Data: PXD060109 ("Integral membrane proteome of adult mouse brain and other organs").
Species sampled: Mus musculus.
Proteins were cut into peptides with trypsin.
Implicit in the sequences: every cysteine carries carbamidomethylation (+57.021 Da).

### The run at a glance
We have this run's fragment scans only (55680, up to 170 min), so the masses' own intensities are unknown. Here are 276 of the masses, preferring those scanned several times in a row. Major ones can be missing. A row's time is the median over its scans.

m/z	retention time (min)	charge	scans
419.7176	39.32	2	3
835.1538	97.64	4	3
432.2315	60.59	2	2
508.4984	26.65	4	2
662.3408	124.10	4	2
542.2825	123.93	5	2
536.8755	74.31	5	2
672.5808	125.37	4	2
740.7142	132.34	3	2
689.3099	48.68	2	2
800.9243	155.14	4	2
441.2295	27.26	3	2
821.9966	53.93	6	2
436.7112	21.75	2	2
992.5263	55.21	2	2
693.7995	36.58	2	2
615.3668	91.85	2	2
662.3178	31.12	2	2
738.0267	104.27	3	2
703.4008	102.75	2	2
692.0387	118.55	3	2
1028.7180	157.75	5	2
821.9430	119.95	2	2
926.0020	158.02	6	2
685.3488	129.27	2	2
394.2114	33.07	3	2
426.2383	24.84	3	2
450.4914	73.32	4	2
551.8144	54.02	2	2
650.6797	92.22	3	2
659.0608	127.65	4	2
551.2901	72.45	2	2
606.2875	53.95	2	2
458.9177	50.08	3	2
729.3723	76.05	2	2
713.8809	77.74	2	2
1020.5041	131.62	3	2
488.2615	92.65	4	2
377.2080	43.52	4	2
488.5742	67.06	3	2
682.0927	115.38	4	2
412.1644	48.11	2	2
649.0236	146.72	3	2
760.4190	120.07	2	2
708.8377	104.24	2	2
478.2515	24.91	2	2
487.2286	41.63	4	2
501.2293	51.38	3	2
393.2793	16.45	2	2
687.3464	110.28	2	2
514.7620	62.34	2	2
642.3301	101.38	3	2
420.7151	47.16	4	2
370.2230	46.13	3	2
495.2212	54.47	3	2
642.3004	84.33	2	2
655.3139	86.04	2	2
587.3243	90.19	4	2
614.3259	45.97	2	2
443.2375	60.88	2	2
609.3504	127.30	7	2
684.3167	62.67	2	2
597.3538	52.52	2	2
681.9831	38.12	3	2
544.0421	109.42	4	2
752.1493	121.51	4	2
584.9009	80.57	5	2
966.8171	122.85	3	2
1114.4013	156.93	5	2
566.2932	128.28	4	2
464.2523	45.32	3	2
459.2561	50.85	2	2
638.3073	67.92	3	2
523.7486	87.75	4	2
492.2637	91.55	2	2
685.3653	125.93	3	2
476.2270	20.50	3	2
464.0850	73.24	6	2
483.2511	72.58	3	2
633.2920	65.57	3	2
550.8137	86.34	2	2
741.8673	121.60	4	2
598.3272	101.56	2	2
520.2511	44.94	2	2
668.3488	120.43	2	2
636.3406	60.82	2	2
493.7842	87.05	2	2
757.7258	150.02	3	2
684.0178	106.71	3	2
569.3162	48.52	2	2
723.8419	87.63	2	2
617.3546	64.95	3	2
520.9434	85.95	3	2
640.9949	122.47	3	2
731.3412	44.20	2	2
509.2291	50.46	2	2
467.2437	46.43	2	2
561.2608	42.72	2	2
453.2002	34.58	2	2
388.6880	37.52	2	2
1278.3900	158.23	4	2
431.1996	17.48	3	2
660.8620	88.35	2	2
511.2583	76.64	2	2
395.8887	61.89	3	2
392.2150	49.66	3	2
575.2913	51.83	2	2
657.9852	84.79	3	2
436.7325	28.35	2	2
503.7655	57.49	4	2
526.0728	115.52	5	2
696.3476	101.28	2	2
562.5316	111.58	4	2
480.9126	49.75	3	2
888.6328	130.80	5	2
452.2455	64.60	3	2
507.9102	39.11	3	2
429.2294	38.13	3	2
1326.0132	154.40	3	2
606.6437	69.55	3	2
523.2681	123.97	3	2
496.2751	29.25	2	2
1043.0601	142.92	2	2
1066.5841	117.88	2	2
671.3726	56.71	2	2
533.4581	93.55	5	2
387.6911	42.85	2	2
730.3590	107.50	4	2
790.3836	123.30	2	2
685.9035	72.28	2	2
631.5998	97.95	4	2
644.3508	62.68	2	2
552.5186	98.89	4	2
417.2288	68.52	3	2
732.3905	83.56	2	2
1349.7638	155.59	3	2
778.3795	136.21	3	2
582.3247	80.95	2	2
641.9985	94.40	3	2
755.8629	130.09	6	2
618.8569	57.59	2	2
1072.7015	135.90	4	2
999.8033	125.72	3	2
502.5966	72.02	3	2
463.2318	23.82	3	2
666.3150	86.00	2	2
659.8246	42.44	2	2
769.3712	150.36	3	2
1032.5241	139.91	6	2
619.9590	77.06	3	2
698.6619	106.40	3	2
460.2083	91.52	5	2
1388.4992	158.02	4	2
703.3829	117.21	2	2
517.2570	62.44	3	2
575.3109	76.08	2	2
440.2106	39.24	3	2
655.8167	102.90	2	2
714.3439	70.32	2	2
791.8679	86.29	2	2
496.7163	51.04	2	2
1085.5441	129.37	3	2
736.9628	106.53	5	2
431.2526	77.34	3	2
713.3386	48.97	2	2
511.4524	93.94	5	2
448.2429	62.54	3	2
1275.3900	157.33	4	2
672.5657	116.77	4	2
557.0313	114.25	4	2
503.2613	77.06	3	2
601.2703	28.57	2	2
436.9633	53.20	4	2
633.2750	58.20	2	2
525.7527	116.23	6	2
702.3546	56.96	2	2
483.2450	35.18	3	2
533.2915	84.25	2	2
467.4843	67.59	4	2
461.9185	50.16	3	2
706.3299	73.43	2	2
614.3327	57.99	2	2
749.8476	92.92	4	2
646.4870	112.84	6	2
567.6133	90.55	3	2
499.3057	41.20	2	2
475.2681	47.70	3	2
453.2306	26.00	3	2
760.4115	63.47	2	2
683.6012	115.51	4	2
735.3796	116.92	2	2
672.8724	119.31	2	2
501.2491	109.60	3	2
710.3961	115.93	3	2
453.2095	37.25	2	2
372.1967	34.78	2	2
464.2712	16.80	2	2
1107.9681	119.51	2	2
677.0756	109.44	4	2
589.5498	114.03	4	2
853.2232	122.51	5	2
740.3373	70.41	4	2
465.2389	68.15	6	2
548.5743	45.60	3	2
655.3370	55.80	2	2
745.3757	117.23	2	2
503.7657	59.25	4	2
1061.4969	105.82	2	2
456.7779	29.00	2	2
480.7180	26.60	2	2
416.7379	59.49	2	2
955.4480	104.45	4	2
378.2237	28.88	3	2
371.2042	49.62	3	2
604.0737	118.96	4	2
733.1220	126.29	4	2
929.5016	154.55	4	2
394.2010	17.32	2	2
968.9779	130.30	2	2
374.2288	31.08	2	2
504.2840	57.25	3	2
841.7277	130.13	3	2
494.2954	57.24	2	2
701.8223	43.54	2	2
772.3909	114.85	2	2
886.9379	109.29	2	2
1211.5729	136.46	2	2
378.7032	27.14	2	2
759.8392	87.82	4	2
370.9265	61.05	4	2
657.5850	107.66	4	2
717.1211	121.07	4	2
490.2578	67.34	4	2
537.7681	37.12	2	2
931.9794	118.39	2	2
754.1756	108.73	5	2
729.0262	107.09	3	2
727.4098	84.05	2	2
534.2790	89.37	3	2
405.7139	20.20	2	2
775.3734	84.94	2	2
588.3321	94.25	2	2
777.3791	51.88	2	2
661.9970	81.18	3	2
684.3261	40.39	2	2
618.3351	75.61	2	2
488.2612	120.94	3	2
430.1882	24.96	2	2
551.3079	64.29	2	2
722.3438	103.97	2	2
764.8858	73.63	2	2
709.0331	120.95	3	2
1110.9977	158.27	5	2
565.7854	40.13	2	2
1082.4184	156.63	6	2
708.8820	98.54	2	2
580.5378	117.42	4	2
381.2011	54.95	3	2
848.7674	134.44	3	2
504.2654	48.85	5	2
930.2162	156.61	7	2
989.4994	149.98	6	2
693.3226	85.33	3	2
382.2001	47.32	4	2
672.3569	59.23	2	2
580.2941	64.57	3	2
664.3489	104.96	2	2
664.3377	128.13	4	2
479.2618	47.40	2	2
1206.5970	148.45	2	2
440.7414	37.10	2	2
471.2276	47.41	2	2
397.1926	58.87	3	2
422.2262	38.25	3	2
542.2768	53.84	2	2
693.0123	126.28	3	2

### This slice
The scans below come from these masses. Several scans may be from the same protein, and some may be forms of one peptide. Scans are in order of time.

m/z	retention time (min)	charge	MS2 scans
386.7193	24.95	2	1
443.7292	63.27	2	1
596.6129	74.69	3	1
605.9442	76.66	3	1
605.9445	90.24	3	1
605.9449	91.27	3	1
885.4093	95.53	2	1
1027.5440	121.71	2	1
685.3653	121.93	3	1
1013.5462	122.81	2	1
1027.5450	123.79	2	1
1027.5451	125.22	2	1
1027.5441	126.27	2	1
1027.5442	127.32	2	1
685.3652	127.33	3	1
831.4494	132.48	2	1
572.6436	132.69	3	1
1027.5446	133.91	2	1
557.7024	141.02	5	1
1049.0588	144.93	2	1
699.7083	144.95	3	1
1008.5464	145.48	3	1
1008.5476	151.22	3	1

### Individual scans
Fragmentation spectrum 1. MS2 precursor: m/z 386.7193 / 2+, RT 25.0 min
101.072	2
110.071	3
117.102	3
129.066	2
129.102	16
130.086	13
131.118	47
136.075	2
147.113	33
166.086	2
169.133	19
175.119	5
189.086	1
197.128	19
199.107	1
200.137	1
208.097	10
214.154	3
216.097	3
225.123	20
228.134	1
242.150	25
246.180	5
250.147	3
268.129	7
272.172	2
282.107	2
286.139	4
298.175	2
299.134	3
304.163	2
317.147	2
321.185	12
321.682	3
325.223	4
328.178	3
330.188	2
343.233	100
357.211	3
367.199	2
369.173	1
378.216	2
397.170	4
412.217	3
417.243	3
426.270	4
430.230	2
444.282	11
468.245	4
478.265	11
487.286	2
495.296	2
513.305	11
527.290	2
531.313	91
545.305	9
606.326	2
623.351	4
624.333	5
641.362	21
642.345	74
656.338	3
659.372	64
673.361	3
Assignment: none found
Some peaks fit a peptide that may have been co-isolated: IQSTPVK/2 at m/z 386.73, with 147.113 -> y1 | 242.150 -> b2 | 246.180 -> y2 | 343.233 -> y3 | 430.230 -> b4 | 444.282 -> y4 | 531.313 -> y5 | 659.372 -> y6

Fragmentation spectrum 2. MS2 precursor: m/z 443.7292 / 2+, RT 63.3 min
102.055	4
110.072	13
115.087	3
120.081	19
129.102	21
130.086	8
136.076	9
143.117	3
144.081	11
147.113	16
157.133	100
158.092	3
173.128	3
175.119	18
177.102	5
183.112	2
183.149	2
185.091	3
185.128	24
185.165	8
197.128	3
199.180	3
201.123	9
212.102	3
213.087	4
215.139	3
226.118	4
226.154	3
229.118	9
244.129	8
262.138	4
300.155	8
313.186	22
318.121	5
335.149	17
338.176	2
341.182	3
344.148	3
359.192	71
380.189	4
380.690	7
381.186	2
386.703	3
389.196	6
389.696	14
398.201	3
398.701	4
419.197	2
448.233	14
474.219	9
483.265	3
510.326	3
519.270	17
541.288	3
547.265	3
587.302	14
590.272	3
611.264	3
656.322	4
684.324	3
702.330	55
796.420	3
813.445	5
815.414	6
Assignment: ALDIDDPK
Reliability: good, 90%
Close rivals: ALDIDPDK [speculative, 10%]
The order of two neighbouring residues is in doubt.
From: TEX13 family member C3 (Tex13c3, Q810P0)
Fragment assignments (best match): 129.102 -> y1-H2O | 130.086 -> y1-NH3 | 147.113 -> y1 | 157.133 -> a2 | 185.091 -> DP-CO internal | 185.128 -> b2 | 201.123 -> LD-CO internal | 213.087 -> DP internal | 226.154 -> y2-H2O | 229.118 -> LD internal | 300.155 -> b3 | 341.182 -> y3-H2O | 359.192 -> y3 | 474.219 -> y4 | 587.302 -> y5 | 684.324 -> y6-H2O | 702.330 -> y6 | 815.414 -> y7

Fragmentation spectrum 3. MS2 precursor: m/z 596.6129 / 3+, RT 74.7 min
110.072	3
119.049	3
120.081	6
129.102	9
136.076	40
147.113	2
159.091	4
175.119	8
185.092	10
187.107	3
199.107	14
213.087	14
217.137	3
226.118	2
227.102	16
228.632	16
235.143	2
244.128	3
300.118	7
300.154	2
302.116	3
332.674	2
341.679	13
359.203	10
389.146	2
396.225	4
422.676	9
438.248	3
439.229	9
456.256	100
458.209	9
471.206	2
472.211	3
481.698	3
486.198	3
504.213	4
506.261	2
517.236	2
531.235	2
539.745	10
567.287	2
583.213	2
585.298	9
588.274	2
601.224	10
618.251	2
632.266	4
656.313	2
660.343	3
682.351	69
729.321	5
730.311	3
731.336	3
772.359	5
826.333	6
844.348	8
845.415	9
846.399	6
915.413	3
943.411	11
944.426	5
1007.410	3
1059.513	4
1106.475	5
Assignment: PDSWDKDVYPEPPSR
Reliability: firm, 99%
From: NADH dehydrogenase [ubiquinone] 1 beta subcomplex subunit 10 (Ndufb10, Q9DCS9)
Fragment assignments: 136.076 -> immonium Y | 159.091 -> immonium W | 175.119 -> y1 | 185.092 -> a2 | 199.107 -> PE-CO internal | 213.087 -> b2 | 227.102 -> PE internal | 228.632 -> y4(2+) | 244.128 -> DK internal | 300.118 -> b3 | 332.674 -> y6-H2O(2+) | 341.679 -> y6(2+) | 359.203 -> y3 | 389.146 -> DSW internal | 422.676 -> b7(2+) | 438.248 -> y4-H2O | 439.229 -> y4-NH3 | 456.256 -> y4 | 472.211 -> b8(2+) | 486.198 -> b4 | 506.261 -> KDVY internal | 517.236 -> SWDK internal | 567.287 -> y5-H2O | 583.213 -> b5-H2O | 585.298 -> y5 | 601.224 -> b5 | 682.351 -> y6 | 729.321 -> b6 | 826.333 -> b7-H2O | 844.348 -> b7 | 845.415 -> y7 | 915.413 -> a8 | 943.411 -> b8 | 1059.513 -> y9 | 1106.475 -> b9

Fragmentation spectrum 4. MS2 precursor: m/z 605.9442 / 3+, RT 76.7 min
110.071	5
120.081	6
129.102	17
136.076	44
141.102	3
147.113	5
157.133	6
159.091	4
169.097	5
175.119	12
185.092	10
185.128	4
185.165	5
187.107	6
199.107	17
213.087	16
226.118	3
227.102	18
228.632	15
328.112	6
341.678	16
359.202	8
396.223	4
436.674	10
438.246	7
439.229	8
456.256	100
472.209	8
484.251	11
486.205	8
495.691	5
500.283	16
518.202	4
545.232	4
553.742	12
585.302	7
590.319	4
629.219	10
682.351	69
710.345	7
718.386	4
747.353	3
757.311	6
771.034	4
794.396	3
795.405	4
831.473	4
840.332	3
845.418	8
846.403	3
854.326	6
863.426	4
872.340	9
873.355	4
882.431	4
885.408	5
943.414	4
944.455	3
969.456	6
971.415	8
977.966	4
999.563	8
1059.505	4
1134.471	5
Against scan 3, this peptide measures about 27.99 Da heavier. The peaks in common include that scan's y3, y4, y4(2+), y5, y6, y6(2+), y7 and y9. Moved by the same mass, divided by the ion's charge: scan 3's b3 to 328.112, b5 to 629.219, b6 to 757.311, b7 to 872.340, b7(2+) to 436.674.
Assignment: PDS[+27.9949]WDKDVYPEPPSR
Reliability: good, 85%
From: NADH dehydrogenase [ubiquinone] 1 beta subcomplex subunit 10 (Ndufb10, Q9DCS9)
Fragment assignments: 136.076 -> immonium Y | 159.091 -> immonium W | 175.119 -> y1 | 185.092 -> a2 | 199.107 -> PE-CO internal | 213.087 -> b2 | 227.102 -> PE internal | 228.632 -> y4(2+) | 328.112 -> b3 | 341.678 -> y6(2+) | 359.202 -> y3 | 436.674 -> b7(2+) | 438.246 -> y4-H2O | 439.229 -> y4-NH3 | 456.256 -> y4 | 486.205 -> b8(2+) | 545.232 -> S[+27.9949]WDK internal | 585.302 -> y5 | 629.219 -> b5 | 682.351 -> y6 | 757.311 -> b6 | 845.418 -> y7 | 854.326 -> b7-H2O | 872.340 -> b7 | 943.414 -> a8 | 971.415 -> b8 | 1059.505 -> y9 | 1134.471 -> b9

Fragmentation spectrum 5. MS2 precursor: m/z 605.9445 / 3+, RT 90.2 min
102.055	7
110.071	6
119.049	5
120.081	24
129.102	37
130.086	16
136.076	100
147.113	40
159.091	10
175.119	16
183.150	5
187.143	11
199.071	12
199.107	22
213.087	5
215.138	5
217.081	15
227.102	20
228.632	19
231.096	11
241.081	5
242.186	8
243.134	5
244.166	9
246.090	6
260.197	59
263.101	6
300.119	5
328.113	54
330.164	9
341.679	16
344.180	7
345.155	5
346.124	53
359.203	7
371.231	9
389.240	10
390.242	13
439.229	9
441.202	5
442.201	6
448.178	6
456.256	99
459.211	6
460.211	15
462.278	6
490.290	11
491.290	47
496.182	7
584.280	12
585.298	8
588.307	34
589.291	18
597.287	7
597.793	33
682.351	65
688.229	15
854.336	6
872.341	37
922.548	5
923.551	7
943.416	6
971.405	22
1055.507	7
Same precursor as scan 4, but 14 min later. A modification may sit on another residue here, which would move the fragments between the two sites. Shared peaks include that scan's b8, y1, y3, y4, y4(2+), y5, y6 and y6(2+).
Assignment: [+27.9949]-PDSWDKDVYPEPPSR
Reliability: fair, 75%
Close rivals: PDS[+27.9949]WDKDVYPEPPSR [speculative, 10%]
The fragments leave the site open.
From: NADH dehydrogenase [ubiquinone] 1 beta subcomplex subunit 10 (Ndufb10, Q9DCS9)
Fragment assignments (best match): 102.055 -> immonium E | 136.076 -> immonium Y | 159.091 -> immonium W | 175.119 -> y1 | 199.107 -> PE-CO internal | 213.087 -> a2 | 227.102 -> PE internal | 228.632 -> y4(2+) | 241.081 -> b2 | 300.119 -> a3 | 328.113 -> b3 | 341.679 -> y6(2+) | 359.203 -> y3 | 439.229 -> y4-NH3 | 456.256 -> y4 | 496.182 -> b4-H2O | 585.298 -> y5 | 682.351 -> y6 | 854.336 -> b7-H2O | 872.341 -> b7 | 943.416 -> a8 | 971.405 -> b8

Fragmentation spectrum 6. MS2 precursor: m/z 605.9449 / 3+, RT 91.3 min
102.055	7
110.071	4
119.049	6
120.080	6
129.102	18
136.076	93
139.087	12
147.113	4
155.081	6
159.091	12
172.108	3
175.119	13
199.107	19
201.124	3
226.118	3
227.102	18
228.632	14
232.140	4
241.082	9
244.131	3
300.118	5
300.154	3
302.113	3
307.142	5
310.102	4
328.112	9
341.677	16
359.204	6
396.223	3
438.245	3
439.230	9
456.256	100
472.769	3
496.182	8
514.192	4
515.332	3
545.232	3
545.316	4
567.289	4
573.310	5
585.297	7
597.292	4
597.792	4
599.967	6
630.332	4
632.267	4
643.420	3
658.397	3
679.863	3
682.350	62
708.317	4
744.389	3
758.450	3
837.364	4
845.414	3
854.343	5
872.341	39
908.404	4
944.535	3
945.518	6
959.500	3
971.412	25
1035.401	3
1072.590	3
The same precursor as scan 4, but 15 min later. A modification may sit on another residue here, which would move the fragments between the two sites. Shared peaks include that scan's y1, y3, y4, y4(2+), y5, y6, y6(2+) and y7.
Assignment: [+27.9949]-PDSWDKDVYPEPPSR
Reliability: good, 90%
From: NADH dehydrogenase [ubiquinone] 1 beta subcomplex subunit 10 (Ndufb10, Q9DCS9)
Fragment assignments: 102.055 -> immonium E | 136.076 -> immonium Y | 159.091 -> immonium W | 175.119 -> y1 | 199.107 -> PE-CO internal | 227.102 -> PE internal | 228.632 -> y4(2+) | 241.082 -> b2 | 244.131 -> DK internal | 300.118 -> a3 | 302.113 -> WD internal | 310.102 -> b3-H2O | 328.112 -> b3 | 341.677 -> y6(2+) | 359.204 -> y3 | 438.245 -> y4-H2O | 439.230 -> y4-NH3 | 456.256 -> y4 | 496.182 -> b4-H2O | 514.192 -> b4 | 545.232 -> WDKD internal | 567.289 -> y5-H2O | 585.297 -> y5 | 682.350 -> y6 | 845.414 -> y7 | 872.341 -> b7 | 971.412 -> b8

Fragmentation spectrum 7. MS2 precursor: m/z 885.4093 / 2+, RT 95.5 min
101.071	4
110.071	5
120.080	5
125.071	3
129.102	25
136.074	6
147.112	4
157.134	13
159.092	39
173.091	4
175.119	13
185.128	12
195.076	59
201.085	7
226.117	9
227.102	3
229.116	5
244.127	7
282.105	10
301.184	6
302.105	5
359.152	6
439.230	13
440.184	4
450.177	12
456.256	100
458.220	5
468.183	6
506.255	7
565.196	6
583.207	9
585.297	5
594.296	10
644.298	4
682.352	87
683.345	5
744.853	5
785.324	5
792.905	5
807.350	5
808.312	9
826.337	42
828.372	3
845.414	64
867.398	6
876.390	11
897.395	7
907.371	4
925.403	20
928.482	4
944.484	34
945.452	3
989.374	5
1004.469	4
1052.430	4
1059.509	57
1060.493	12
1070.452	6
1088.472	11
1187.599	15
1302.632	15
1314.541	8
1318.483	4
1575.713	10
Relative to scan 3, the neutral mass is about 18.01 Da lighter. Shared peaks include scan 3's y1, y4, y5, y6, y7 and y9. Moved by the same mass: scan 3's b2 to 195.076, b3 to 282.105, b4 to 468.183, b5 to 583.207, b7 to 826.337.
Assignment: PD[-18.0106]SWDKDVYPEPPSR
Reliability: good, 90%
From: NADH dehydrogenase [ubiquinone] 1 beta subcomplex subunit 10 (Ndufb10, Q9DCS9)
Fragment assignments: 136.074 -> immonium Y | 159.092 -> immonium W | 175.119 -> y1 | 195.076 -> b2 | 227.102 -> PE internal | 244.127 -> DK internal | 282.105 -> b3 | 439.230 -> y4-NH3 | 450.177 -> b4-H2O | 456.256 -> y4 | 458.220 -> DKDV internal | 468.183 -> b4 | 565.196 -> b5-H2O | 583.207 -> b5 | 585.297 -> y5 | 594.296 -> y10(2+) | 682.352 -> y6 | 744.853 -> y12(2+) | 808.312 -> b7-H2O | 826.337 -> b7 | 828.372 -> y14-NH3(2+) | 845.414 -> y7 | 876.390 -> parent-H2O(2+) | 925.403 -> b8 | 944.484 -> y8 | 1059.509 -> y9 | 1070.452 -> b9-H2O | 1088.472 -> b9 | 1187.599 -> y10 | 1302.632 -> y11

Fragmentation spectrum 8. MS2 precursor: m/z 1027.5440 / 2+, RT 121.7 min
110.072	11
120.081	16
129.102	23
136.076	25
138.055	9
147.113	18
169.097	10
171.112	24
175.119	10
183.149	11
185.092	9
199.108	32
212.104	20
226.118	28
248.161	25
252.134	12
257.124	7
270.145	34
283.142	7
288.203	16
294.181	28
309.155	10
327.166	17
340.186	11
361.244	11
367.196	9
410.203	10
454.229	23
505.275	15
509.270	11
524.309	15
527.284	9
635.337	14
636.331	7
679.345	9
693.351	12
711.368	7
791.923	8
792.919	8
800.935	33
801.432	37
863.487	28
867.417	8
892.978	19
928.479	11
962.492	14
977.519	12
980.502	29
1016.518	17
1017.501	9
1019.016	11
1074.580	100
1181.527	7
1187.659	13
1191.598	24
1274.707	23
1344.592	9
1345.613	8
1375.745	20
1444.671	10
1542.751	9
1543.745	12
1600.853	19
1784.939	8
Assignment: TPAPSPQTSLPNPIT[+27.9949]YLTK
Reliability: good, 85%
From: NADH dehydrogenase [ubiquinone] 1 beta subcomplex subunit 10 (Ndufb10, Q9DCS9)
Fragment assignments: 129.102 -> y1-H2O | 136.076 -> immonium Y | 147.113 -> y1 | 169.097 -> PA internal | 171.112 -> a2 | 185.092 -> PS internal | 199.108 -> b2 | 212.104 -> PN internal | 226.118 -> PQ internal | 248.161 -> y2 | 252.134 -> b3-H2O | 270.145 -> b3 | 309.155 -> PNP internal | 327.166 -> PQT internal | 340.186 -> PIT[+27.9949] internal | 361.244 -> y3 | 367.196 -> b4 | 410.203 -> PSPQ internal | 454.229 -> b5 | 524.309 -> y4 | 527.284 -> PQTSL internal | 635.337 -> y5-H2O | 636.331 -> y5-NH3 | 679.345 -> b7 | 791.923 -> y14-H2O(2+) | 800.935 -> y14(2+) | 801.432 -> y14(2+) isotope | 863.487 -> y7 | 867.417 -> b9 | 892.978 -> y16(2+) | 962.492 -> b10-H2O | 977.519 -> y8 | 980.502 -> b10 | 1074.580 -> y9 | 1187.659 -> y10 | 1191.598 -> b12 | 1274.707 -> y11 | 1375.745 -> y12 | 1600.853 -> y14 | 1784.939 -> y16

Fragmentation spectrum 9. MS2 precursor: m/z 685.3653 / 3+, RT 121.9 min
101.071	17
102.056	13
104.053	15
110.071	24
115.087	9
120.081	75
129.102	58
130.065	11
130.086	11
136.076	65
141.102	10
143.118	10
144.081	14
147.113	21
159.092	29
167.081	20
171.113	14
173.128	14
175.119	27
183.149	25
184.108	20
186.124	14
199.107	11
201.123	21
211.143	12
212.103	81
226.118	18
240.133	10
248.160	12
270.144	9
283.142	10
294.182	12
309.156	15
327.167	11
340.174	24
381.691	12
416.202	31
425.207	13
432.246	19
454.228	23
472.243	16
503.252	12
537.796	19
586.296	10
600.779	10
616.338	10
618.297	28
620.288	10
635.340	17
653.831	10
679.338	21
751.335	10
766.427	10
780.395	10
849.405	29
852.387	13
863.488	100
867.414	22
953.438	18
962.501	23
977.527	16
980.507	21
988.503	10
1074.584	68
The same neutral mass as scan 8, at another charge and at about the same time. Recurring here: scan 8's b7, b9, b10, y1, y2, y7, y8 and y9.
Assignment: TPAPSPQTSLPNPIT[+27.9949]YLTK
Reliability: fair, 80%
From: NADH dehydrogenase [ubiquinone] 1 beta subcomplex subunit 10 (Ndufb10, Q9DCS9), if the peptide is right
Fragment assignments: 101.071 -> immonium Q | 129.102 -> y1-H2O | 130.086 -> y1-NH3 | 136.076 -> immonium Y | 147.113 -> y1 | 171.113 -> a2 | 199.107 -> b2 | 248.160 -> y2 | 270.144 -> b3 | 309.156 -> PNP internal | 327.167 -> PQT internal | 432.246 -> y7(2+) | 454.228 -> b5 | 503.252 -> PIT[+27.9949]Y internal | 537.796 -> y9(2+) | 635.340 -> y5-H2O | 679.338 -> b7 | 766.427 -> y6 | 780.395 -> b8 | 849.405 -> b9-H2O | 863.488 -> y7 | 867.414 -> b9 | 962.501 -> b10-H2O | 977.527 -> y8 | 980.507 -> b10 | 1074.584 -> y9

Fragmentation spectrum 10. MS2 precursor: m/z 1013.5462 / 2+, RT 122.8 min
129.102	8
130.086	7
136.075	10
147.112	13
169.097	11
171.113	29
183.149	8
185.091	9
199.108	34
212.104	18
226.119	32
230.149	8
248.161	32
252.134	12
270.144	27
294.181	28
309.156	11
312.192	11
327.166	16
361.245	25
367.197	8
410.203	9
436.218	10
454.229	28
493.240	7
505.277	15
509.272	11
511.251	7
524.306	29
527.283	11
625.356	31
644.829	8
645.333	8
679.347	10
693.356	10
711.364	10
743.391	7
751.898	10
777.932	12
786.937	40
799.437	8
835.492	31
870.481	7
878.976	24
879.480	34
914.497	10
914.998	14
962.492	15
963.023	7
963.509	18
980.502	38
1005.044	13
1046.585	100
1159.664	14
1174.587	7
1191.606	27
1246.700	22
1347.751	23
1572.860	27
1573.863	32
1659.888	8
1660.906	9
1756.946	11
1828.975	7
Relative to scan 8, the neutral mass is about 28.00 Da lighter. The peaks in common include scan 8's b5, b7, b10, b12, y1, y2, y3 and y4. Moved by the same mass: that scan's y7 to 835.492, y9 to 1046.585, y10 to 1159.664, y11 to 1246.700, y12 to 1347.751.
Assignment: TPAPSPQTSLPNPITYLTK
Reliability: firm, 99%
From: NADH dehydrogenase [ubiquinone] 1 beta subcomplex subunit 10 (Ndufb10, Q9DCS9)
Fragment assignments: 129.102 -> y1-H2O | 130.086 -> y1-NH3 | 136.075 -> immonium Y | 147.112 -> y1 | 169.097 -> PA internal | 171.113 -> a2 | 185.091 -> PS internal | 199.108 -> b2 | 212.104 -> PN internal | 226.119 -> PQ internal | 230.149 -> y2-H2O | 248.161 -> y2 | 252.134 -> b3-H2O | 270.144 -> b3 | 294.181 -> PIT-H2O internal | 309.156 -> PNP internal | 312.192 -> PIT internal | 327.166 -> PQT internal | 361.245 -> y3 | 367.197 -> b4 | 410.203 -> PSPQ internal | 436.218 -> b5-H2O | 454.229 -> b5 | 511.251 -> PSPQT internal | 524.306 -> y4 | 527.283 -> PQTSL internal | 625.356 -> y5 | 679.347 -> b7 | 777.932 -> y14-H2O(2+) | 786.937 -> y14(2+) | 835.492 -> y7 | 878.976 -> y16(2+) | 879.480 -> y16(2+) isotope | 914.497 -> y17(2+) | 914.998 -> y17(2+) isotope | 962.492 -> b10-H2O | 963.023 -> y18(2+) | 980.502 -> b10 | 1005.044 -> parent-NH3(2+) | 1046.585 -> y9 | 1159.664 -> y10 | 1191.606 -> b12 | 1246.700 -> y11 | 1347.751 -> y12 | 1572.860 -> y14 | 1573.863 -> y14 isotope | 1659.888 -> y15 | 1756.946 -> y16

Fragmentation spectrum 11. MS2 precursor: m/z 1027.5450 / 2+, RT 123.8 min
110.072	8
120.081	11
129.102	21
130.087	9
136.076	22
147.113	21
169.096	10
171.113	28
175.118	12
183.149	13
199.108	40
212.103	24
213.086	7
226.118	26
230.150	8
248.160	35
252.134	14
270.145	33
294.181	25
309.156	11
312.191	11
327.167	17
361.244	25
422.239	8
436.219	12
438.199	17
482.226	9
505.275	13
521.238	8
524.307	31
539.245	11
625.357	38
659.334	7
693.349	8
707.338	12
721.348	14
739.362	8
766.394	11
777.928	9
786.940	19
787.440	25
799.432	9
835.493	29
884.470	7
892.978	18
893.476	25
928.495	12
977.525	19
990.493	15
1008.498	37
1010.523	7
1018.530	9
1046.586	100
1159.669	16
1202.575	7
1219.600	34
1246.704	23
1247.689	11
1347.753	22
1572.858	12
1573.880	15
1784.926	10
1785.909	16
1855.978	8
The same precursor as scan 8, but 2 min later. A modification may sit on another residue here, which would move the fragments between the two sites. Recurring here: scan 8's b2, b3, y1, y2, y3, y4 and y16(2+).
Assignment: TPAPS[+27.9949]PQTSLPNPITYLTK
Reliability: good, 90%
From: NADH dehydrogenase [ubiquinone] 1 beta subcomplex subunit 10 (Ndufb10, Q9DCS9)
Fragment assignments: 129.102 -> y1-H2O | 130.087 -> y1-NH3 | 136.076 -> immonium Y | 147.113 -> y1 | 169.096 -> PA internal | 171.113 -> a2 | 199.108 -> b2 | 212.103 -> PN internal | 213.086 -> PS[+27.9949] internal | 226.118 -> PQ internal | 230.150 -> y2-H2O | 248.160 -> y2 | 252.134 -> b3-H2O | 270.145 -> b3 | 294.181 -> PIT-H2O internal | 309.156 -> PNP internal | 312.191 -> PIT internal | 327.167 -> PQT internal | 361.244 -> y3 | 422.239 -> LPNP internal | 438.199 -> PS[+27.9949]PQ internal | 482.226 -> b5 | 524.307 -> y4 | 539.245 -> PS[+27.9949]PQT internal | 625.357 -> y5 | 707.338 -> b7 | 777.928 -> y14-H2O(2+) | 786.940 -> y14(2+) | 787.440 -> y14(2+) isotope | 835.493 -> y7 | 884.470 -> y16-NH3(2+) | 892.978 -> y16(2+) | 893.476 -> y16(2+) isotope | 928.495 -> y17(2+) | 990.493 -> b10-H2O | 1008.498 -> b10 | 1018.530 -> parent-H2O(2+) | 1046.586 -> y9 | 1159.669 -> y10 | 1202.575 -> b12-NH3 | 1219.600 -> b12 | 1246.704 -> y11 | 1347.753 -> y12 | 1572.858 -> y14 | 1855.978 -> y17

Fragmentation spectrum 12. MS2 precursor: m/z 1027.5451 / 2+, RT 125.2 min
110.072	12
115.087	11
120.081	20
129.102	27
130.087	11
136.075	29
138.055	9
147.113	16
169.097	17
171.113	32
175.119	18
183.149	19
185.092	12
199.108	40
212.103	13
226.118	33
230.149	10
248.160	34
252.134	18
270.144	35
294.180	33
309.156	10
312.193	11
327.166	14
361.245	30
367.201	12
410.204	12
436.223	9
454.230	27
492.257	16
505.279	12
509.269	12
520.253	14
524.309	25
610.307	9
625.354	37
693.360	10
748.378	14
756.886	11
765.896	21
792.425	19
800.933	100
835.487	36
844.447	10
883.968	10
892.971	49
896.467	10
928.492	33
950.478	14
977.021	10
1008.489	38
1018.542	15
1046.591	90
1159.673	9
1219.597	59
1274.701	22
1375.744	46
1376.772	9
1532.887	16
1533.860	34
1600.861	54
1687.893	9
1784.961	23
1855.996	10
The same precursor as scan 11. A modification may sit on another residue here, which would move the fragments between the two sites. Recurring here: scan 11's y4, y5, y7, y9, y10, y16(2+), y17 and y17(2+).
Assignment: TPAPSPQTS[+27.9949]LPNPITYLTK
Reliability: good, 90%
From: NADH dehydrogenase [ubiquinone] 1 beta subcomplex subunit 10 (Ndufb10, Q9DCS9)
Fragment assignments: 129.102 -> y1-H2O | 130.087 -> y1-NH3 | 136.075 -> immonium Y | 147.113 -> y1 | 169.097 -> PA internal | 171.113 -> a2 | 185.092 -> PS internal | 199.108 -> b2 | 212.103 -> PN internal | 226.118 -> PQ internal | 230.149 -> y2-H2O | 248.160 -> y2 | 252.134 -> b3-H2O | 270.144 -> b3 | 294.180 -> PIT-H2O internal | 309.156 -> PNP internal | 312.193 -> PIT internal | 327.166 -> PQT internal | 361.245 -> y3 | 367.201 -> b4 | 410.204 -> PSPQ internal | 436.223 -> b5-H2O | 454.230 -> b5 | 524.309 -> y4 | 625.354 -> y5 | 792.425 -> y14-NH3(2+) | 800.933 -> y14(2+) | 835.487 -> y7 | 844.447 -> y15(2+) | 883.968 -> y16-H2O(2+) | 892.971 -> y16(2+) | 928.492 -> y17(2+) | 977.021 -> y18(2+) | 1018.542 -> parent-H2O(2+) | 1046.591 -> y9 | 1159.673 -> y10 | 1219.597 -> b12 | 1274.701 -> y11 | 1375.744 -> y12 | 1600.861 -> y14 | 1687.893 -> y15 | 1784.961 -> y16 | 1855.996 -> y17

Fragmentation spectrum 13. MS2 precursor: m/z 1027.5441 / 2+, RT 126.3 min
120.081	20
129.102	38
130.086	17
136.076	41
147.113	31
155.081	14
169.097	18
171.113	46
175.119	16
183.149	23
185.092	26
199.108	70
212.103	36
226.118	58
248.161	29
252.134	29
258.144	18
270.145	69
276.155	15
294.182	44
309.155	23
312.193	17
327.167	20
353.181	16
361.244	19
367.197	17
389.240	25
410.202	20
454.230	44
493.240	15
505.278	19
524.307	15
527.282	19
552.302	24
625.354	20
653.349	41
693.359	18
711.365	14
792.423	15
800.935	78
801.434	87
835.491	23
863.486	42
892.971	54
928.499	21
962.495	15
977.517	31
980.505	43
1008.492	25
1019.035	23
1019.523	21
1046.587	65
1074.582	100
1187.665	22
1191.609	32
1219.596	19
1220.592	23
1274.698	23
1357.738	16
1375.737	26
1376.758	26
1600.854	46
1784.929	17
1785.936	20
Same precursor as scan 8, but 5 min later. A modification may sit on another residue here, which would move the fragments between the two sites. Shared peaks include scan 8's y9, y10, y11, y12, y14, y14(2+), y16 and y16(2+).
Assignment: TPAPSPQTSLPNPITYLT[+27.9949]K
Reliability: fair, 75%
Close rivals: TPAPSPQTSLPNPIT[+27.9949]YLTK [speculative, 15%]
The fragments leave the site open.
From: NADH dehydrogenase [ubiquinone] 1 beta subcomplex subunit 10 (Ndufb10, Q9DCS9)
Fragment assignments (best match): 129.102 -> y1-H2O | 130.086 -> y1-NH3 | 136.076 -> immonium Y | 147.113 -> y1 | 169.097 -> PA internal | 171.113 -> a2 | 185.092 -> PS internal | 199.108 -> b2 | 212.103 -> PN internal | 226.118 -> PQ internal | 252.134 -> b3-H2O | 258.144 -> y2-H2O | 270.145 -> b3 | 276.155 -> y2 | 294.182 -> PIT-H2O internal | 309.155 -> PNP internal | 312.193 -> PIT internal | 327.167 -> PQT internal | 353.181 -> PAPS internal | 367.197 -> b4 | 389.240 -> y3 | 410.202 -> PSPQ internal | 454.230 -> b5 | 527.282 -> PQTSL internal | 552.302 -> y4 | 653.349 -> y5 | 792.423 -> y14-NH3(2+) | 800.935 -> y14(2+) | 801.434 -> y14(2+) isotope | 863.486 -> y7 | 892.971 -> y16(2+) | 928.499 -> y17(2+) | 962.495 -> b10-H2O | 980.505 -> b10 | 1019.035 -> parent-NH3(2+) | 1074.582 -> y9 | 1187.665 -> y10 | 1191.609 -> b12 | 1274.698 -> y11 | 1357.738 -> y12-H2O | 1375.737 -> y12 | 1600.854 -> y14 | 1784.929 -> y16 | 1785.936 -> y16 isotope

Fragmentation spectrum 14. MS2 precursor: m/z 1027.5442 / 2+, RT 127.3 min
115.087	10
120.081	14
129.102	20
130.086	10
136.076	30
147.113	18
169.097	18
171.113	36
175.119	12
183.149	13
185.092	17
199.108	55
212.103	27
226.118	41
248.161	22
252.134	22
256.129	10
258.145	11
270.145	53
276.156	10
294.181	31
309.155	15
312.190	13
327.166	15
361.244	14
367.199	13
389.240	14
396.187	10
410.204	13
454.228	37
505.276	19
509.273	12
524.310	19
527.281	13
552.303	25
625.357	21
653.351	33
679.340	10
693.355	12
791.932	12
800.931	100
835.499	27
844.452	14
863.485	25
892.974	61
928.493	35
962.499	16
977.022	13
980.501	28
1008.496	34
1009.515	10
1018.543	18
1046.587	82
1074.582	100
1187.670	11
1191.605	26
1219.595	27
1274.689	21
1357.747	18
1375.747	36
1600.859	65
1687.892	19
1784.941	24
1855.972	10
Same precursor as scan 8, but 6 min later. A modification may sit on another residue here, which would move the fragments between the two sites. Shared peaks include scan 8's y9, y10, y11, y12, y14, y14(2+), y16 and y16(2+).
Assignment: TPAPSPQTSLPNPITYLT[+27.9949]K
Reliability: fair, 80%
Close rivals: TPAPSPQTSLPNPIT[+27.9949]YLTK [speculative, 10%]
The fragments leave the site open.
From: NADH dehydrogenase [ubiquinone] 1 beta subcomplex subunit 10 (Ndufb10, Q9DCS9)
Fragment assignments (best match): 129.102 -> y1-H2O | 130.086 -> y1-NH3 | 136.076 -> immonium Y | 147.113 -> y1 | 169.097 -> PA internal | 171.113 -> a2 | 185.092 -> PS internal | 199.108 -> b2 | 212.103 -> PN internal | 226.118 -> PQ internal | 252.134 -> b3-H2O | 256.129 -> APS internal | 258.145 -> y2-H2O | 270.145 -> b3 | 276.156 -> y2 | 294.181 -> PIT-H2O internal | 309.155 -> PNP internal | 312.190 -> PIT internal | 327.166 -> PQT internal | 367.199 -> b4 | 389.240 -> y3 | 410.204 -> PSPQ internal | 454.228 -> b5 | 527.281 -> PQTSL internal | 552.303 -> y4 | 653.351 -> y5 | 679.340 -> b7 | 791.932 -> y14-H2O(2+) | 800.931 -> y14(2+) | 844.452 -> y15(2+) | 863.485 -> y7 | 892.974 -> y16(2+) | 928.493 -> y17(2+) | 962.499 -> b10-H2O | 977.022 -> y18(2+) | 980.501 -> b10 | 1018.543 -> parent-H2O(2+) | 1074.582 -> y9 | 1187.670 -> y10 | 1191.605 -> b12 | 1274.689 -> y11 | 1357.747 -> y12-H2O | 1375.747 -> y12 | 1600.859 -> y14 | 1687.892 -> y15 | 1784.941 -> y16 | 1855.972 -> y17

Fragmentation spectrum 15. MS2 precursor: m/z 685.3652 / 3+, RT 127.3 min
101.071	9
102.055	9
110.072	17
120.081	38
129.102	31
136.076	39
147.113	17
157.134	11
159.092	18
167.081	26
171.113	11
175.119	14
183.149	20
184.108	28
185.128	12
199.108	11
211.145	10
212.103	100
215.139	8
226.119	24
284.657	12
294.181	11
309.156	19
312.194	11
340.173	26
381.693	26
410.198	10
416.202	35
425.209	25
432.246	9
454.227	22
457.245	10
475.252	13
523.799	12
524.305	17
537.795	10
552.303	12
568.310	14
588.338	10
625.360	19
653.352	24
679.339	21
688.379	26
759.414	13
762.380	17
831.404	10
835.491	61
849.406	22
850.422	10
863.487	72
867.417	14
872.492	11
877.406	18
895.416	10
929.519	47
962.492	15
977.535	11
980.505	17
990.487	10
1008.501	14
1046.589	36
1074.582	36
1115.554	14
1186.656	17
Assignment: TPAPSPQTSLPNPITYLT[+27.9949]K
Reliability: tentative, 50%
Close rivals: TPAPSPQTSLPNPIT[+27.9949]YLTK [speculative, 35%]
The fragments leave the site open.
From: NADH dehydrogenase [ubiquinone] 1 beta subcomplex subunit 10 (Ndufb10, Q9DCS9)
Fragment assignments (best match): 101.071 -> immonium Q | 129.102 -> y1-H2O | 136.076 -> immonium Y | 147.113 -> y1 | 171.113 -> a2 | 199.108 -> b2 | 294.181 -> PIT-H2O internal | 309.156 -> PNP internal | 312.194 -> PIT internal | 432.246 -> y7(2+) | 454.227 -> b5 | 475.252 -> PITY internal | 537.795 -> y9(2+) | 552.303 -> y4 | 588.338 -> PITYL internal | 653.352 -> y5 | 679.339 -> b7 | 688.379 -> y12(2+) | 762.380 -> b8-H2O | 849.406 -> b9-H2O | 863.487 -> y7 | 867.417 -> b9 | 962.492 -> b10-H2O | 977.535 -> y8 | 980.505 -> b10 | 1074.582 -> y9

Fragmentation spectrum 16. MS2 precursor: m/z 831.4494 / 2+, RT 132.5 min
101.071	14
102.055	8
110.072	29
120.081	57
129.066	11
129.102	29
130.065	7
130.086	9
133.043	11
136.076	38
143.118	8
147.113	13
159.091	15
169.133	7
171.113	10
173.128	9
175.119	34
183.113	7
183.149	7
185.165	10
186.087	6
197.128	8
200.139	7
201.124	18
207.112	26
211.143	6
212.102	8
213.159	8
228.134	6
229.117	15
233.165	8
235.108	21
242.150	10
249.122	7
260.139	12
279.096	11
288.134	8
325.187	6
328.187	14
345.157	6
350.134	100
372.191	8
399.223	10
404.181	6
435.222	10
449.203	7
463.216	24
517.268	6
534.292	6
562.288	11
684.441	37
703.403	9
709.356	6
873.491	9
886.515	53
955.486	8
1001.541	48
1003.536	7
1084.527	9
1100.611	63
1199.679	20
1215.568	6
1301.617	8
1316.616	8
Assignment: AYDLVVDW[+15.9949]PVTLVR
Reliability: fair, 75%
From: NADH dehydrogenase [ubiquinone] 1 beta subcomplex subunit 10 (Ndufb10, Q9DCS9), if the peptide is right
Fragment assignments: 136.076 -> immonium Y | 159.091 -> immonium W | 169.133 -> PV-CO internal | 173.128 -> VT-CO internal | 175.119 -> y1 | 183.113 -> VT-H2O internal | 185.165 -> LV-CO internal | 197.128 -> PV internal | 201.124 -> VT internal | 207.112 -> a2 | 213.159 -> LV internal | 229.117 -> DL internal | 235.108 -> b2 | 279.096 -> YD internal | 328.187 -> DLV internal | 350.134 -> b3 | 435.222 -> a4 | 463.216 -> b4 | 534.292 -> a5 | 562.288 -> b5 | 684.441 -> y6 | 886.515 -> y7 | 1001.541 -> y8 | 1100.611 -> y9 | 1199.679 -> y10

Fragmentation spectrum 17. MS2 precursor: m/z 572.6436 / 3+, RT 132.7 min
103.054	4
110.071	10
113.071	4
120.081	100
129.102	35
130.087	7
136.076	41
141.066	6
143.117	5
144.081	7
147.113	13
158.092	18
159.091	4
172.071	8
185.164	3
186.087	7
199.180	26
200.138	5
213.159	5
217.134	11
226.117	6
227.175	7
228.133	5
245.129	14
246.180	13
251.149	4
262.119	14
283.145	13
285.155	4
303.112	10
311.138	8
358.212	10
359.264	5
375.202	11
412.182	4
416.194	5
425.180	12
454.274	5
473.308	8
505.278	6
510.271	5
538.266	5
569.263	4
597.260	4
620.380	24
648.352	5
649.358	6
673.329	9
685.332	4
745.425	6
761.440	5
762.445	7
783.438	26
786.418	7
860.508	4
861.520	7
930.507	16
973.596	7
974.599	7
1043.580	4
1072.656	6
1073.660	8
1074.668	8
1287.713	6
Assignment: NADKPFLFYFNIVK
Reliability: firm, 99%
From: Choline transporter-like protein 2 (Slc44a2, Q8BY89)
Fragment assignments: 120.081 -> immonium F | 129.102 -> y1-H2O | 130.087 -> y1-NH3 | 136.076 -> immonium Y | 147.113 -> y1 | 158.092 -> a2 | 185.164 -> IV-CO internal | 186.087 -> b2 | 200.138 -> NI-CO internal | 213.159 -> IV internal | 217.134 -> PF-CO internal | 228.133 -> NI internal | 245.129 -> PF internal | 246.180 -> y2 | 262.119 -> FN internal | 283.145 -> FY-CO internal | 311.138 -> FY internal | 358.212 -> PFL internal | 359.264 -> y3 | 375.202 -> FNI internal | 412.182 -> b4-NH3 | 425.180 -> YFN internal | 473.308 -> y4 | 505.278 -> PFLF internal | 538.266 -> YFNI internal | 620.380 -> y5 | 673.329 -> b6 | 783.438 -> y6 | 786.418 -> b7 | 930.507 -> y7 | 1287.713 -> y10

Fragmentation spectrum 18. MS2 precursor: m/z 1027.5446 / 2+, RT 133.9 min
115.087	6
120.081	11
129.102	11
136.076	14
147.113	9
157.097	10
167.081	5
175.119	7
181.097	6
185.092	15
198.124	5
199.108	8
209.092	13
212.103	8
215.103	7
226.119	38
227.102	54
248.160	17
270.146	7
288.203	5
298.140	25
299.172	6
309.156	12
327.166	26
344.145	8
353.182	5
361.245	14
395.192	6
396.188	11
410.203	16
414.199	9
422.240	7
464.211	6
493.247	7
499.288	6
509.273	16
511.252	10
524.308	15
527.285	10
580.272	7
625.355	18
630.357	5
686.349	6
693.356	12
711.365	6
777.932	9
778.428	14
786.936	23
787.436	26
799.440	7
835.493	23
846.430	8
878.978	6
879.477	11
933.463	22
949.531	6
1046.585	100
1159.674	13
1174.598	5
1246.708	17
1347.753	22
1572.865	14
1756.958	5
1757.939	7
Same precursor as scan 11, but 10 min later. A modification may sit on another residue here, which would move the fragments between the two sites. Shared peaks include scan 11's y5, y7, y9, y10, y11, y12, y14 and y14(2+).
Assignment: [+27.9949]-TPAPSPQTSLPNPITYLTK
Reliability: tentative, 50%
Close rivals: T[+27.9949]PAPSPQTSLPNPITYLTK [speculative, 35%]
The fragments leave the site open.
From: NADH dehydrogenase [ubiquinone] 1 beta subcomplex subunit 10 (Ndufb10, Q9DCS9)
Fragment assignments (best match): 129.102 -> y1-H2O | 136.076 -> immonium Y | 147.113 -> y1 | 157.097 -> PS-CO internal | 167.081 -> PS-H2O internal | 185.092 -> PS internal | 198.124 -> PQ-CO internal | 199.108 -> a2 | 209.092 -> b2-H2O | 212.103 -> PN internal | 226.119 -> PQ internal | 227.102 -> b2 | 248.160 -> y2 | 270.146 -> a3 | 298.140 -> b3 | 309.156 -> PNP internal | 327.166 -> PQT internal | 353.182 -> PAPS internal | 361.245 -> y3 | 395.192 -> b4 | 410.203 -> PSPQ internal | 414.199 -> SPQT internal | 422.240 -> LPNP internal | 464.211 -> b5-H2O | 511.252 -> PSPQT internal | 524.308 -> y4 | 527.285 -> PQTSL internal | 625.355 -> y5 | 686.349 -> PNPITY internal | 777.932 -> y14-H2O(2+) | 778.428 -> y14-NH3(2+) | 786.936 -> y14(2+) | 787.436 -> y14(2+) isotope | 835.493 -> y7 | 878.978 -> y16(2+) | 879.477 -> y16(2+) isotope | 949.531 -> y8 | 1046.585 -> y9 | 1159.674 -> y10 | 1246.708 -> y11 | 1347.753 -> y12 | 1572.865 -> y14 | 1756.958 -> y16

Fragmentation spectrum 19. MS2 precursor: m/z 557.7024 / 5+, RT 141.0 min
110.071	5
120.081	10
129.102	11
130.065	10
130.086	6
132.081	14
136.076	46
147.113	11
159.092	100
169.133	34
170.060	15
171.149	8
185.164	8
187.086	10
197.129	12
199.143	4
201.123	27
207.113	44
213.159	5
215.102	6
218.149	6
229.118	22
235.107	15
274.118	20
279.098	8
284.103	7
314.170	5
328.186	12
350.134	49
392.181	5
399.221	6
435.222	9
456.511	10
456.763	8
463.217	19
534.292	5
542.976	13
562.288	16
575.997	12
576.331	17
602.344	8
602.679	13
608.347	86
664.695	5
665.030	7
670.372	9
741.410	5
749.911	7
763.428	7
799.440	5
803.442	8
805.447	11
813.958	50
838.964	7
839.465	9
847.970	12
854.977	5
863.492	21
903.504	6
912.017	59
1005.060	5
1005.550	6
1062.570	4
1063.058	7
Assignment: AYDLVVDWPVTLVREFIERQHAK
Reliability: firm, 99%
From: NADH dehydrogenase [ubiquinone] 1 beta subcomplex subunit 10 (Ndufb10, Q9DCS9)
Fragment assignments: 110.071 -> immonium H | 120.081 -> immonium F | 129.102 -> y1-H2O | 130.086 -> y1-NH3 | 136.076 -> immonium Y | 147.113 -> y1 | 159.092 -> immonium W | 169.133 -> PV-CO internal | 171.149 -> VV-CO internal | 185.164 -> LV-CO internal | 197.129 -> PV internal | 199.143 -> VV internal | 201.123 -> y2-NH3 | 207.113 -> a2 | 213.159 -> LV internal | 215.102 -> VD internal | 218.149 -> y2 | 229.118 -> DL internal | 235.107 -> b2 | 279.098 -> YD internal | 314.170 -> VVD internal | 328.186 -> DLV internal | 350.134 -> b3 | 392.181 -> YDL internal | 435.222 -> a4 | 463.217 -> b4 | 534.292 -> a5 | 542.976 -> y13(3+) | 562.288 -> b5 | 575.997 -> y14(3+) | 576.331 -> y14(3+) isotope | 608.347 -> y15(3+) | 670.372 -> y16(3+) | 763.428 -> y12(2+) | 805.447 -> b14-H2O(2+) | 813.958 -> y13(2+) | 854.977 -> y14-NH3(2+) | 863.492 -> y14(2+) | 903.504 -> y15-NH3(2+) | 912.017 -> y15(2+) | 1005.060 -> y16(2+) | 1062.570 -> y17(2+)

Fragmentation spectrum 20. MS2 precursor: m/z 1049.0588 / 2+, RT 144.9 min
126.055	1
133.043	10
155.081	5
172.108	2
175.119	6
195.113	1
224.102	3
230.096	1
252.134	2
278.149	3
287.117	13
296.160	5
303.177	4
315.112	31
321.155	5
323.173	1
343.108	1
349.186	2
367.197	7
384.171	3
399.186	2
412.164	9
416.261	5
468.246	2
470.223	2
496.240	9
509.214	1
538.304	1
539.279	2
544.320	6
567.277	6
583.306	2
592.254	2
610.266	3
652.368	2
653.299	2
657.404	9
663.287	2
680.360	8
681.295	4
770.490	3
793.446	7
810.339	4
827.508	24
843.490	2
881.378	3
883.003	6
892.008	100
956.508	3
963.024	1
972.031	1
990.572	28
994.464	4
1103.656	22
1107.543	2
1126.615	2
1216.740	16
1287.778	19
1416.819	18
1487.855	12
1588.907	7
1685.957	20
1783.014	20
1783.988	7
Assignment: PGCPPTAEALLYGILQLQR
Reliability: firm, 99%
From: NADH dehydrogenase [ubiquinone] iron-sulfur protein 7, mitochondrial (Ndufs7, Q9DC70)
Fragment assignments: 133.043 -> immonium C(cam) | 155.081 -> b2 | 175.119 -> y1 | 195.113 -> PP internal | 278.149 -> PPT-H2O internal | 287.117 -> a3 | 296.160 -> PPT internal | 303.177 -> y2 | 315.112 -> b3 | 367.197 -> PPTA internal | 384.171 -> a4 | 399.186 -> PTAE internal | 412.164 -> b4 | 416.261 -> y3 | 470.223 -> PTAEA internal | 496.240 -> PPTAE internal | 509.214 -> b5 | 544.320 -> y4 | 567.277 -> PPTAEA internal | 583.306 -> PTAEAL internal | 592.254 -> b6-H2O | 610.266 -> b6 | 657.404 -> y5 | 663.287 -> b7-H2O | 681.295 -> b7 | 770.490 -> y6 | 810.339 -> b8 | 827.508 -> y7 | 881.378 -> b9 | 883.003 -> y16-H2O(2+) | 892.008 -> y16(2+) | 963.024 -> y17-H2O(2+) | 972.031 -> y17(2+) | 990.572 -> y8 | 994.464 -> b10 | 1103.656 -> y9 | 1107.543 -> b11 | 1216.740 -> y10 | 1287.778 -> y11 | 1416.819 -> y12 | 1487.855 -> y13 | 1588.907 -> y14 | 1685.957 -> y15 | 1783.014 -> y16

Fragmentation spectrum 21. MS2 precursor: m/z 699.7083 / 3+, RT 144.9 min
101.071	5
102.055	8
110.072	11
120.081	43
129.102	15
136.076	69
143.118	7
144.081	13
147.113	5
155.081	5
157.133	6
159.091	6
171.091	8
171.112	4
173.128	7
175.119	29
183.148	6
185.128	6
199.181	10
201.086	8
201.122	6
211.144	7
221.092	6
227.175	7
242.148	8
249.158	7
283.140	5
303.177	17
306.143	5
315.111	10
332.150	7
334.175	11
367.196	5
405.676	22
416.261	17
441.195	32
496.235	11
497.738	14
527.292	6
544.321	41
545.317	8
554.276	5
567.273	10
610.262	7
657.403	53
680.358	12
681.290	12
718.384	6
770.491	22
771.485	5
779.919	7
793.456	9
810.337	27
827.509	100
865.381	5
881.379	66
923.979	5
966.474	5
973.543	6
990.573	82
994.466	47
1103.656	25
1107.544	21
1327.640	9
The same neutral mass as scan 20, in a different charge state and at about the same time. Shared peaks include scan 20's y2, y3, y4, y5, y6, y7, y8 and y9.
Assignment: PGCPPTAEALLYGILQLQR
Reliability: firm, 99%
From: NADH dehydrogenase [ubiquinone] iron-sulfur protein 7, mitochondrial (Ndufs7, Q9DC70)
Fragment assignments: 101.071 -> immonium Q | 102.055 -> immonium E | 136.076 -> immonium Y | 143.118 -> GI-CO internal | 155.081 -> b2 | 157.133 -> AL-CO internal | 171.112 -> GI internal | 175.119 -> y1 | 185.128 -> AL internal | 199.181 -> LL-CO internal | 201.086 -> AE internal | 221.092 -> YG internal | 227.175 -> LL internal | 242.148 -> LQ internal | 303.177 -> y2 | 315.111 -> b3 | 334.175 -> LYG internal | 367.196 -> PPTA internal | 416.261 -> y3 | 527.292 -> y4-NH3 | 544.321 -> y4 | 567.273 -> PPTAEA internal | 610.262 -> b6 | 657.403 -> y5 | 770.491 -> y6 | 810.337 -> b8 | 827.509 -> y7 | 881.379 -> b9 | 966.474 -> a10 | 973.543 -> y8-NH3 | 990.573 -> y8 | 994.466 -> b10 | 1103.656 -> y9 | 1107.544 -> b11 | 1327.640 -> b13

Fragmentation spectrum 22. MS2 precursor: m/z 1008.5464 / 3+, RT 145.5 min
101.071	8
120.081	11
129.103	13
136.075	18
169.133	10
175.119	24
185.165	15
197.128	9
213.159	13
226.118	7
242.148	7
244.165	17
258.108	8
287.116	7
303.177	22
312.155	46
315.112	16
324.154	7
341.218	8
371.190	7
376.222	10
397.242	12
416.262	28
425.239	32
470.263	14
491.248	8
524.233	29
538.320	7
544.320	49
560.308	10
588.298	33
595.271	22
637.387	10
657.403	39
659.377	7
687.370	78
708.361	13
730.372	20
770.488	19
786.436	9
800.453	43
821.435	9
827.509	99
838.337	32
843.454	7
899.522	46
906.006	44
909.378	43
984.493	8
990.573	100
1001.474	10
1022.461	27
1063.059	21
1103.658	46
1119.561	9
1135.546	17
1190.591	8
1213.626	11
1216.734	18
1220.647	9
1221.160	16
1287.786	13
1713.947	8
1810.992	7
Against scan 21, the neutral mass is about 926.51 Da heavier. The peaks in common include scan 21's y2, y3, y4, y5, y6, y7, y8 and y9.
Assignment: IVPVDIYVPGCPPT[+27.9949]AEALLYGILQLQR
Reliability: good, 85%
From: NADH dehydrogenase [ubiquinone] iron-sulfur protein 7, mitochondrial (Ndufs7, Q9DC70)
Fragment assignments: 101.071 -> immonium Q | 136.075 -> immonium Y | 169.133 -> VP-CO internal | 175.119 -> y1 | 185.165 -> a2 | 197.128 -> VP internal | 213.159 -> b2 | 242.148 -> LQ internal | 303.177 -> y2 | 312.155 -> PVD internal | 315.112 -> PGC internal | 324.154 -> PPT[+27.9949] internal | 376.222 -> IYV internal | 416.262 -> y3 | 425.239 -> PVDI internal | 491.248 -> VDIY internal | 524.233 -> PPT[+27.9949]AE internal | 544.320 -> y4 | 588.298 -> PVDIY internal | 595.271 -> PPT[+27.9949]AEA internal | 637.387 -> b6 | 657.403 -> y5 | 687.370 -> PVDIYV internal | 770.488 -> y6 | 800.453 -> b7 | 827.509 -> y7 | 899.522 -> b8 | 906.006 -> y16(2+) | 990.573 -> y8 | 1063.059 -> y19(2+) | 1103.658 -> y9 | 1213.626 -> b11 | 1216.734 -> y10 | 1287.786 -> y11 | 1713.947 -> y15 | 1810.992 -> y16

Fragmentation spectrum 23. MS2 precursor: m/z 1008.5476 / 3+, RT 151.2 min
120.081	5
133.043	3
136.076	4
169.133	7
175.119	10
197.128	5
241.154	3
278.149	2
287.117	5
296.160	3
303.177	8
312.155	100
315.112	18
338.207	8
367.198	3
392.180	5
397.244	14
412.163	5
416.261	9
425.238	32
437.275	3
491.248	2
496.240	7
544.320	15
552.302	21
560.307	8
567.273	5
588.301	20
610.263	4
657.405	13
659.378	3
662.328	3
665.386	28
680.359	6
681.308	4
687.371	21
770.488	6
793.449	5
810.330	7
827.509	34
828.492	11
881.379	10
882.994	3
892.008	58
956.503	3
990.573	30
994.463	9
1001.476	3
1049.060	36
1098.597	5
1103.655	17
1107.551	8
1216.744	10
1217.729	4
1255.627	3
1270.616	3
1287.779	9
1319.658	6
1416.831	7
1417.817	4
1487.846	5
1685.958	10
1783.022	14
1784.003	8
Same precursor as scan 22, but 6 min later. A modification may sit on another residue here, which would move the fragments between the two sites. Shared peaks include that scan's y4, y5, y6, y7, y8, y9, y10 and y11.
Assignment: [+27.9949]-IVPVDIYVPGCPPTAEALLYGILQLQR
Reliability: good, 90%
From: NADH dehydrogenase [ubiquinone] iron-sulfur protein 7, mitochondrial (Ndufs7, Q9DC70)
Fragment assignments: 133.043 -> immonium C(cam) | 136.076 -> immonium Y | 169.133 -> VP-CO internal | 175.119 -> y1 | 197.128 -> VP internal | 241.154 -> b2 | 278.149 -> PPT-H2O internal | 296.160 -> PPT internal | 303.177 -> y2 | 312.155 -> PVD internal | 315.112 -> PGC internal | 338.207 -> b3 | 367.198 -> PPTA internal | 392.180 -> DIY internal | 412.163 -> PGCP internal | 416.261 -> y3 | 425.238 -> PVDI internal | 437.275 -> b4 | 491.248 -> VDIY internal | 496.240 -> PPTAE internal | 544.320 -> y4 | 552.302 -> b5 | 567.273 -> PPTAEA internal | 588.301 -> PVDIY internal | 610.263 -> PGCPPT internal | 657.405 -> y5 | 665.386 -> b6 | 687.371 -> PVDIYV internal | 770.488 -> y6 | 827.509 -> y7 | 892.008 -> y16(2+) | 990.573 -> y8 | 1049.060 -> y19(2+) | 1098.597 -> y20(2+) | 1103.655 -> y9 | 1216.744 -> y10 | 1287.779 -> y11 | 1416.831 -> y12 | 1487.846 -> y13 | 1685.958 -> y15 | 1783.022 -> y16

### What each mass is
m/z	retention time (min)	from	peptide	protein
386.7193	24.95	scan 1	no label	-
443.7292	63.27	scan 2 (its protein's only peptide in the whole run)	ALDIDDPK	Tex13c3 (rests on one peptide)
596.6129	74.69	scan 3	PDSWDKDVYPEPPSR	Ndufb10
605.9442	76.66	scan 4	PDS[+27.9949]WDKDVYPEPPSR	Ndufb10
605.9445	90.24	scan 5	[+27.9949]-PDSWDKDVYPEPPSR (site uncertain)	Ndufb10
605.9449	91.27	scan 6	[+27.9949]-PDSWDKDVYPEPPSR	Ndufb10
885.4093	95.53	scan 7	PD[-18.0106]SWDKDVYPEPPSR	Ndufb10
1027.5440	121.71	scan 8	TPAPSPQTSLPNPIT[+27.9949]YLTK	Ndufb10
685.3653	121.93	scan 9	TPAPSPQTSLPNPIT[+27.9949]YLTK (uncertain)	Ndufb10, if the peptide is right
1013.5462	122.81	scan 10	TPAPSPQTSLPNPITYLTK	Ndufb10
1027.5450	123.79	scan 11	TPAPS[+27.9949]PQTSLPNPITYLTK	Ndufb10
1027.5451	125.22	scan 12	TPAPSPQTS[+27.9949]LPNPITYLTK	Ndufb10
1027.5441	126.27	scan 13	TPAPSPQTSLPNPITYLT[+27.9949]K (site uncertain)	Ndufb10
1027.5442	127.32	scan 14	TPAPSPQTSLPNPITYLT[+27.9949]K (site uncertain)	Ndufb10
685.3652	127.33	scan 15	TPAPSPQTSLPNPITYLT[+27.9949]K (site uncertain)	Ndufb10
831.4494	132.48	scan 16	AYDLVVDW[+15.9949]PVTLVR (uncertain)	Ndufb10, if the peptide is right
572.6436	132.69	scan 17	NADKPFLFYFNIVK	Slc44a2
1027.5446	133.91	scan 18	[+27.9949]-TPAPSPQTSLPNPITYLTK (site uncertain)	Ndufb10
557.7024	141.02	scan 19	AYDLVVDWPVTLVREFIERQHAK	Ndufb10
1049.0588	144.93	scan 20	PGCPPTAEALLYGILQLQR	Ndufs7
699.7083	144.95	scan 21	PGCPPTAEALLYGILQLQR	Ndufs7
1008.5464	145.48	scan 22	IVPVDIYVPGCPPT[+27.9949]AEALLYGILQLQR	Ndufs7
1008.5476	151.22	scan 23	[+27.9949]-IVPVDIYVPGCPPTAEALLYGILQLQR	Ndufs7

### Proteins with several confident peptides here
- Scans 3, 4, 5, 6, 7, 8, 10, 11, 12, 13, 14, 15, 18 and 19: 3 peptides of NADH dehydrogenase [ubiquinone] 1 beta subcomplex subunit 10 (Ndufb10, Q9DCS9). These scans cover residues 2-58 of its 176 residues. Scans 9 and 16 may belong here too.
- Scans 20, 21, 22 and 23: 2 peptides of NADH dehydrogenase [ubiquinone] iron-sulfur protein 7, mitochondrial (Ndufs7, Q9DC70). These scans cover residues 184-210 of its 224 residues.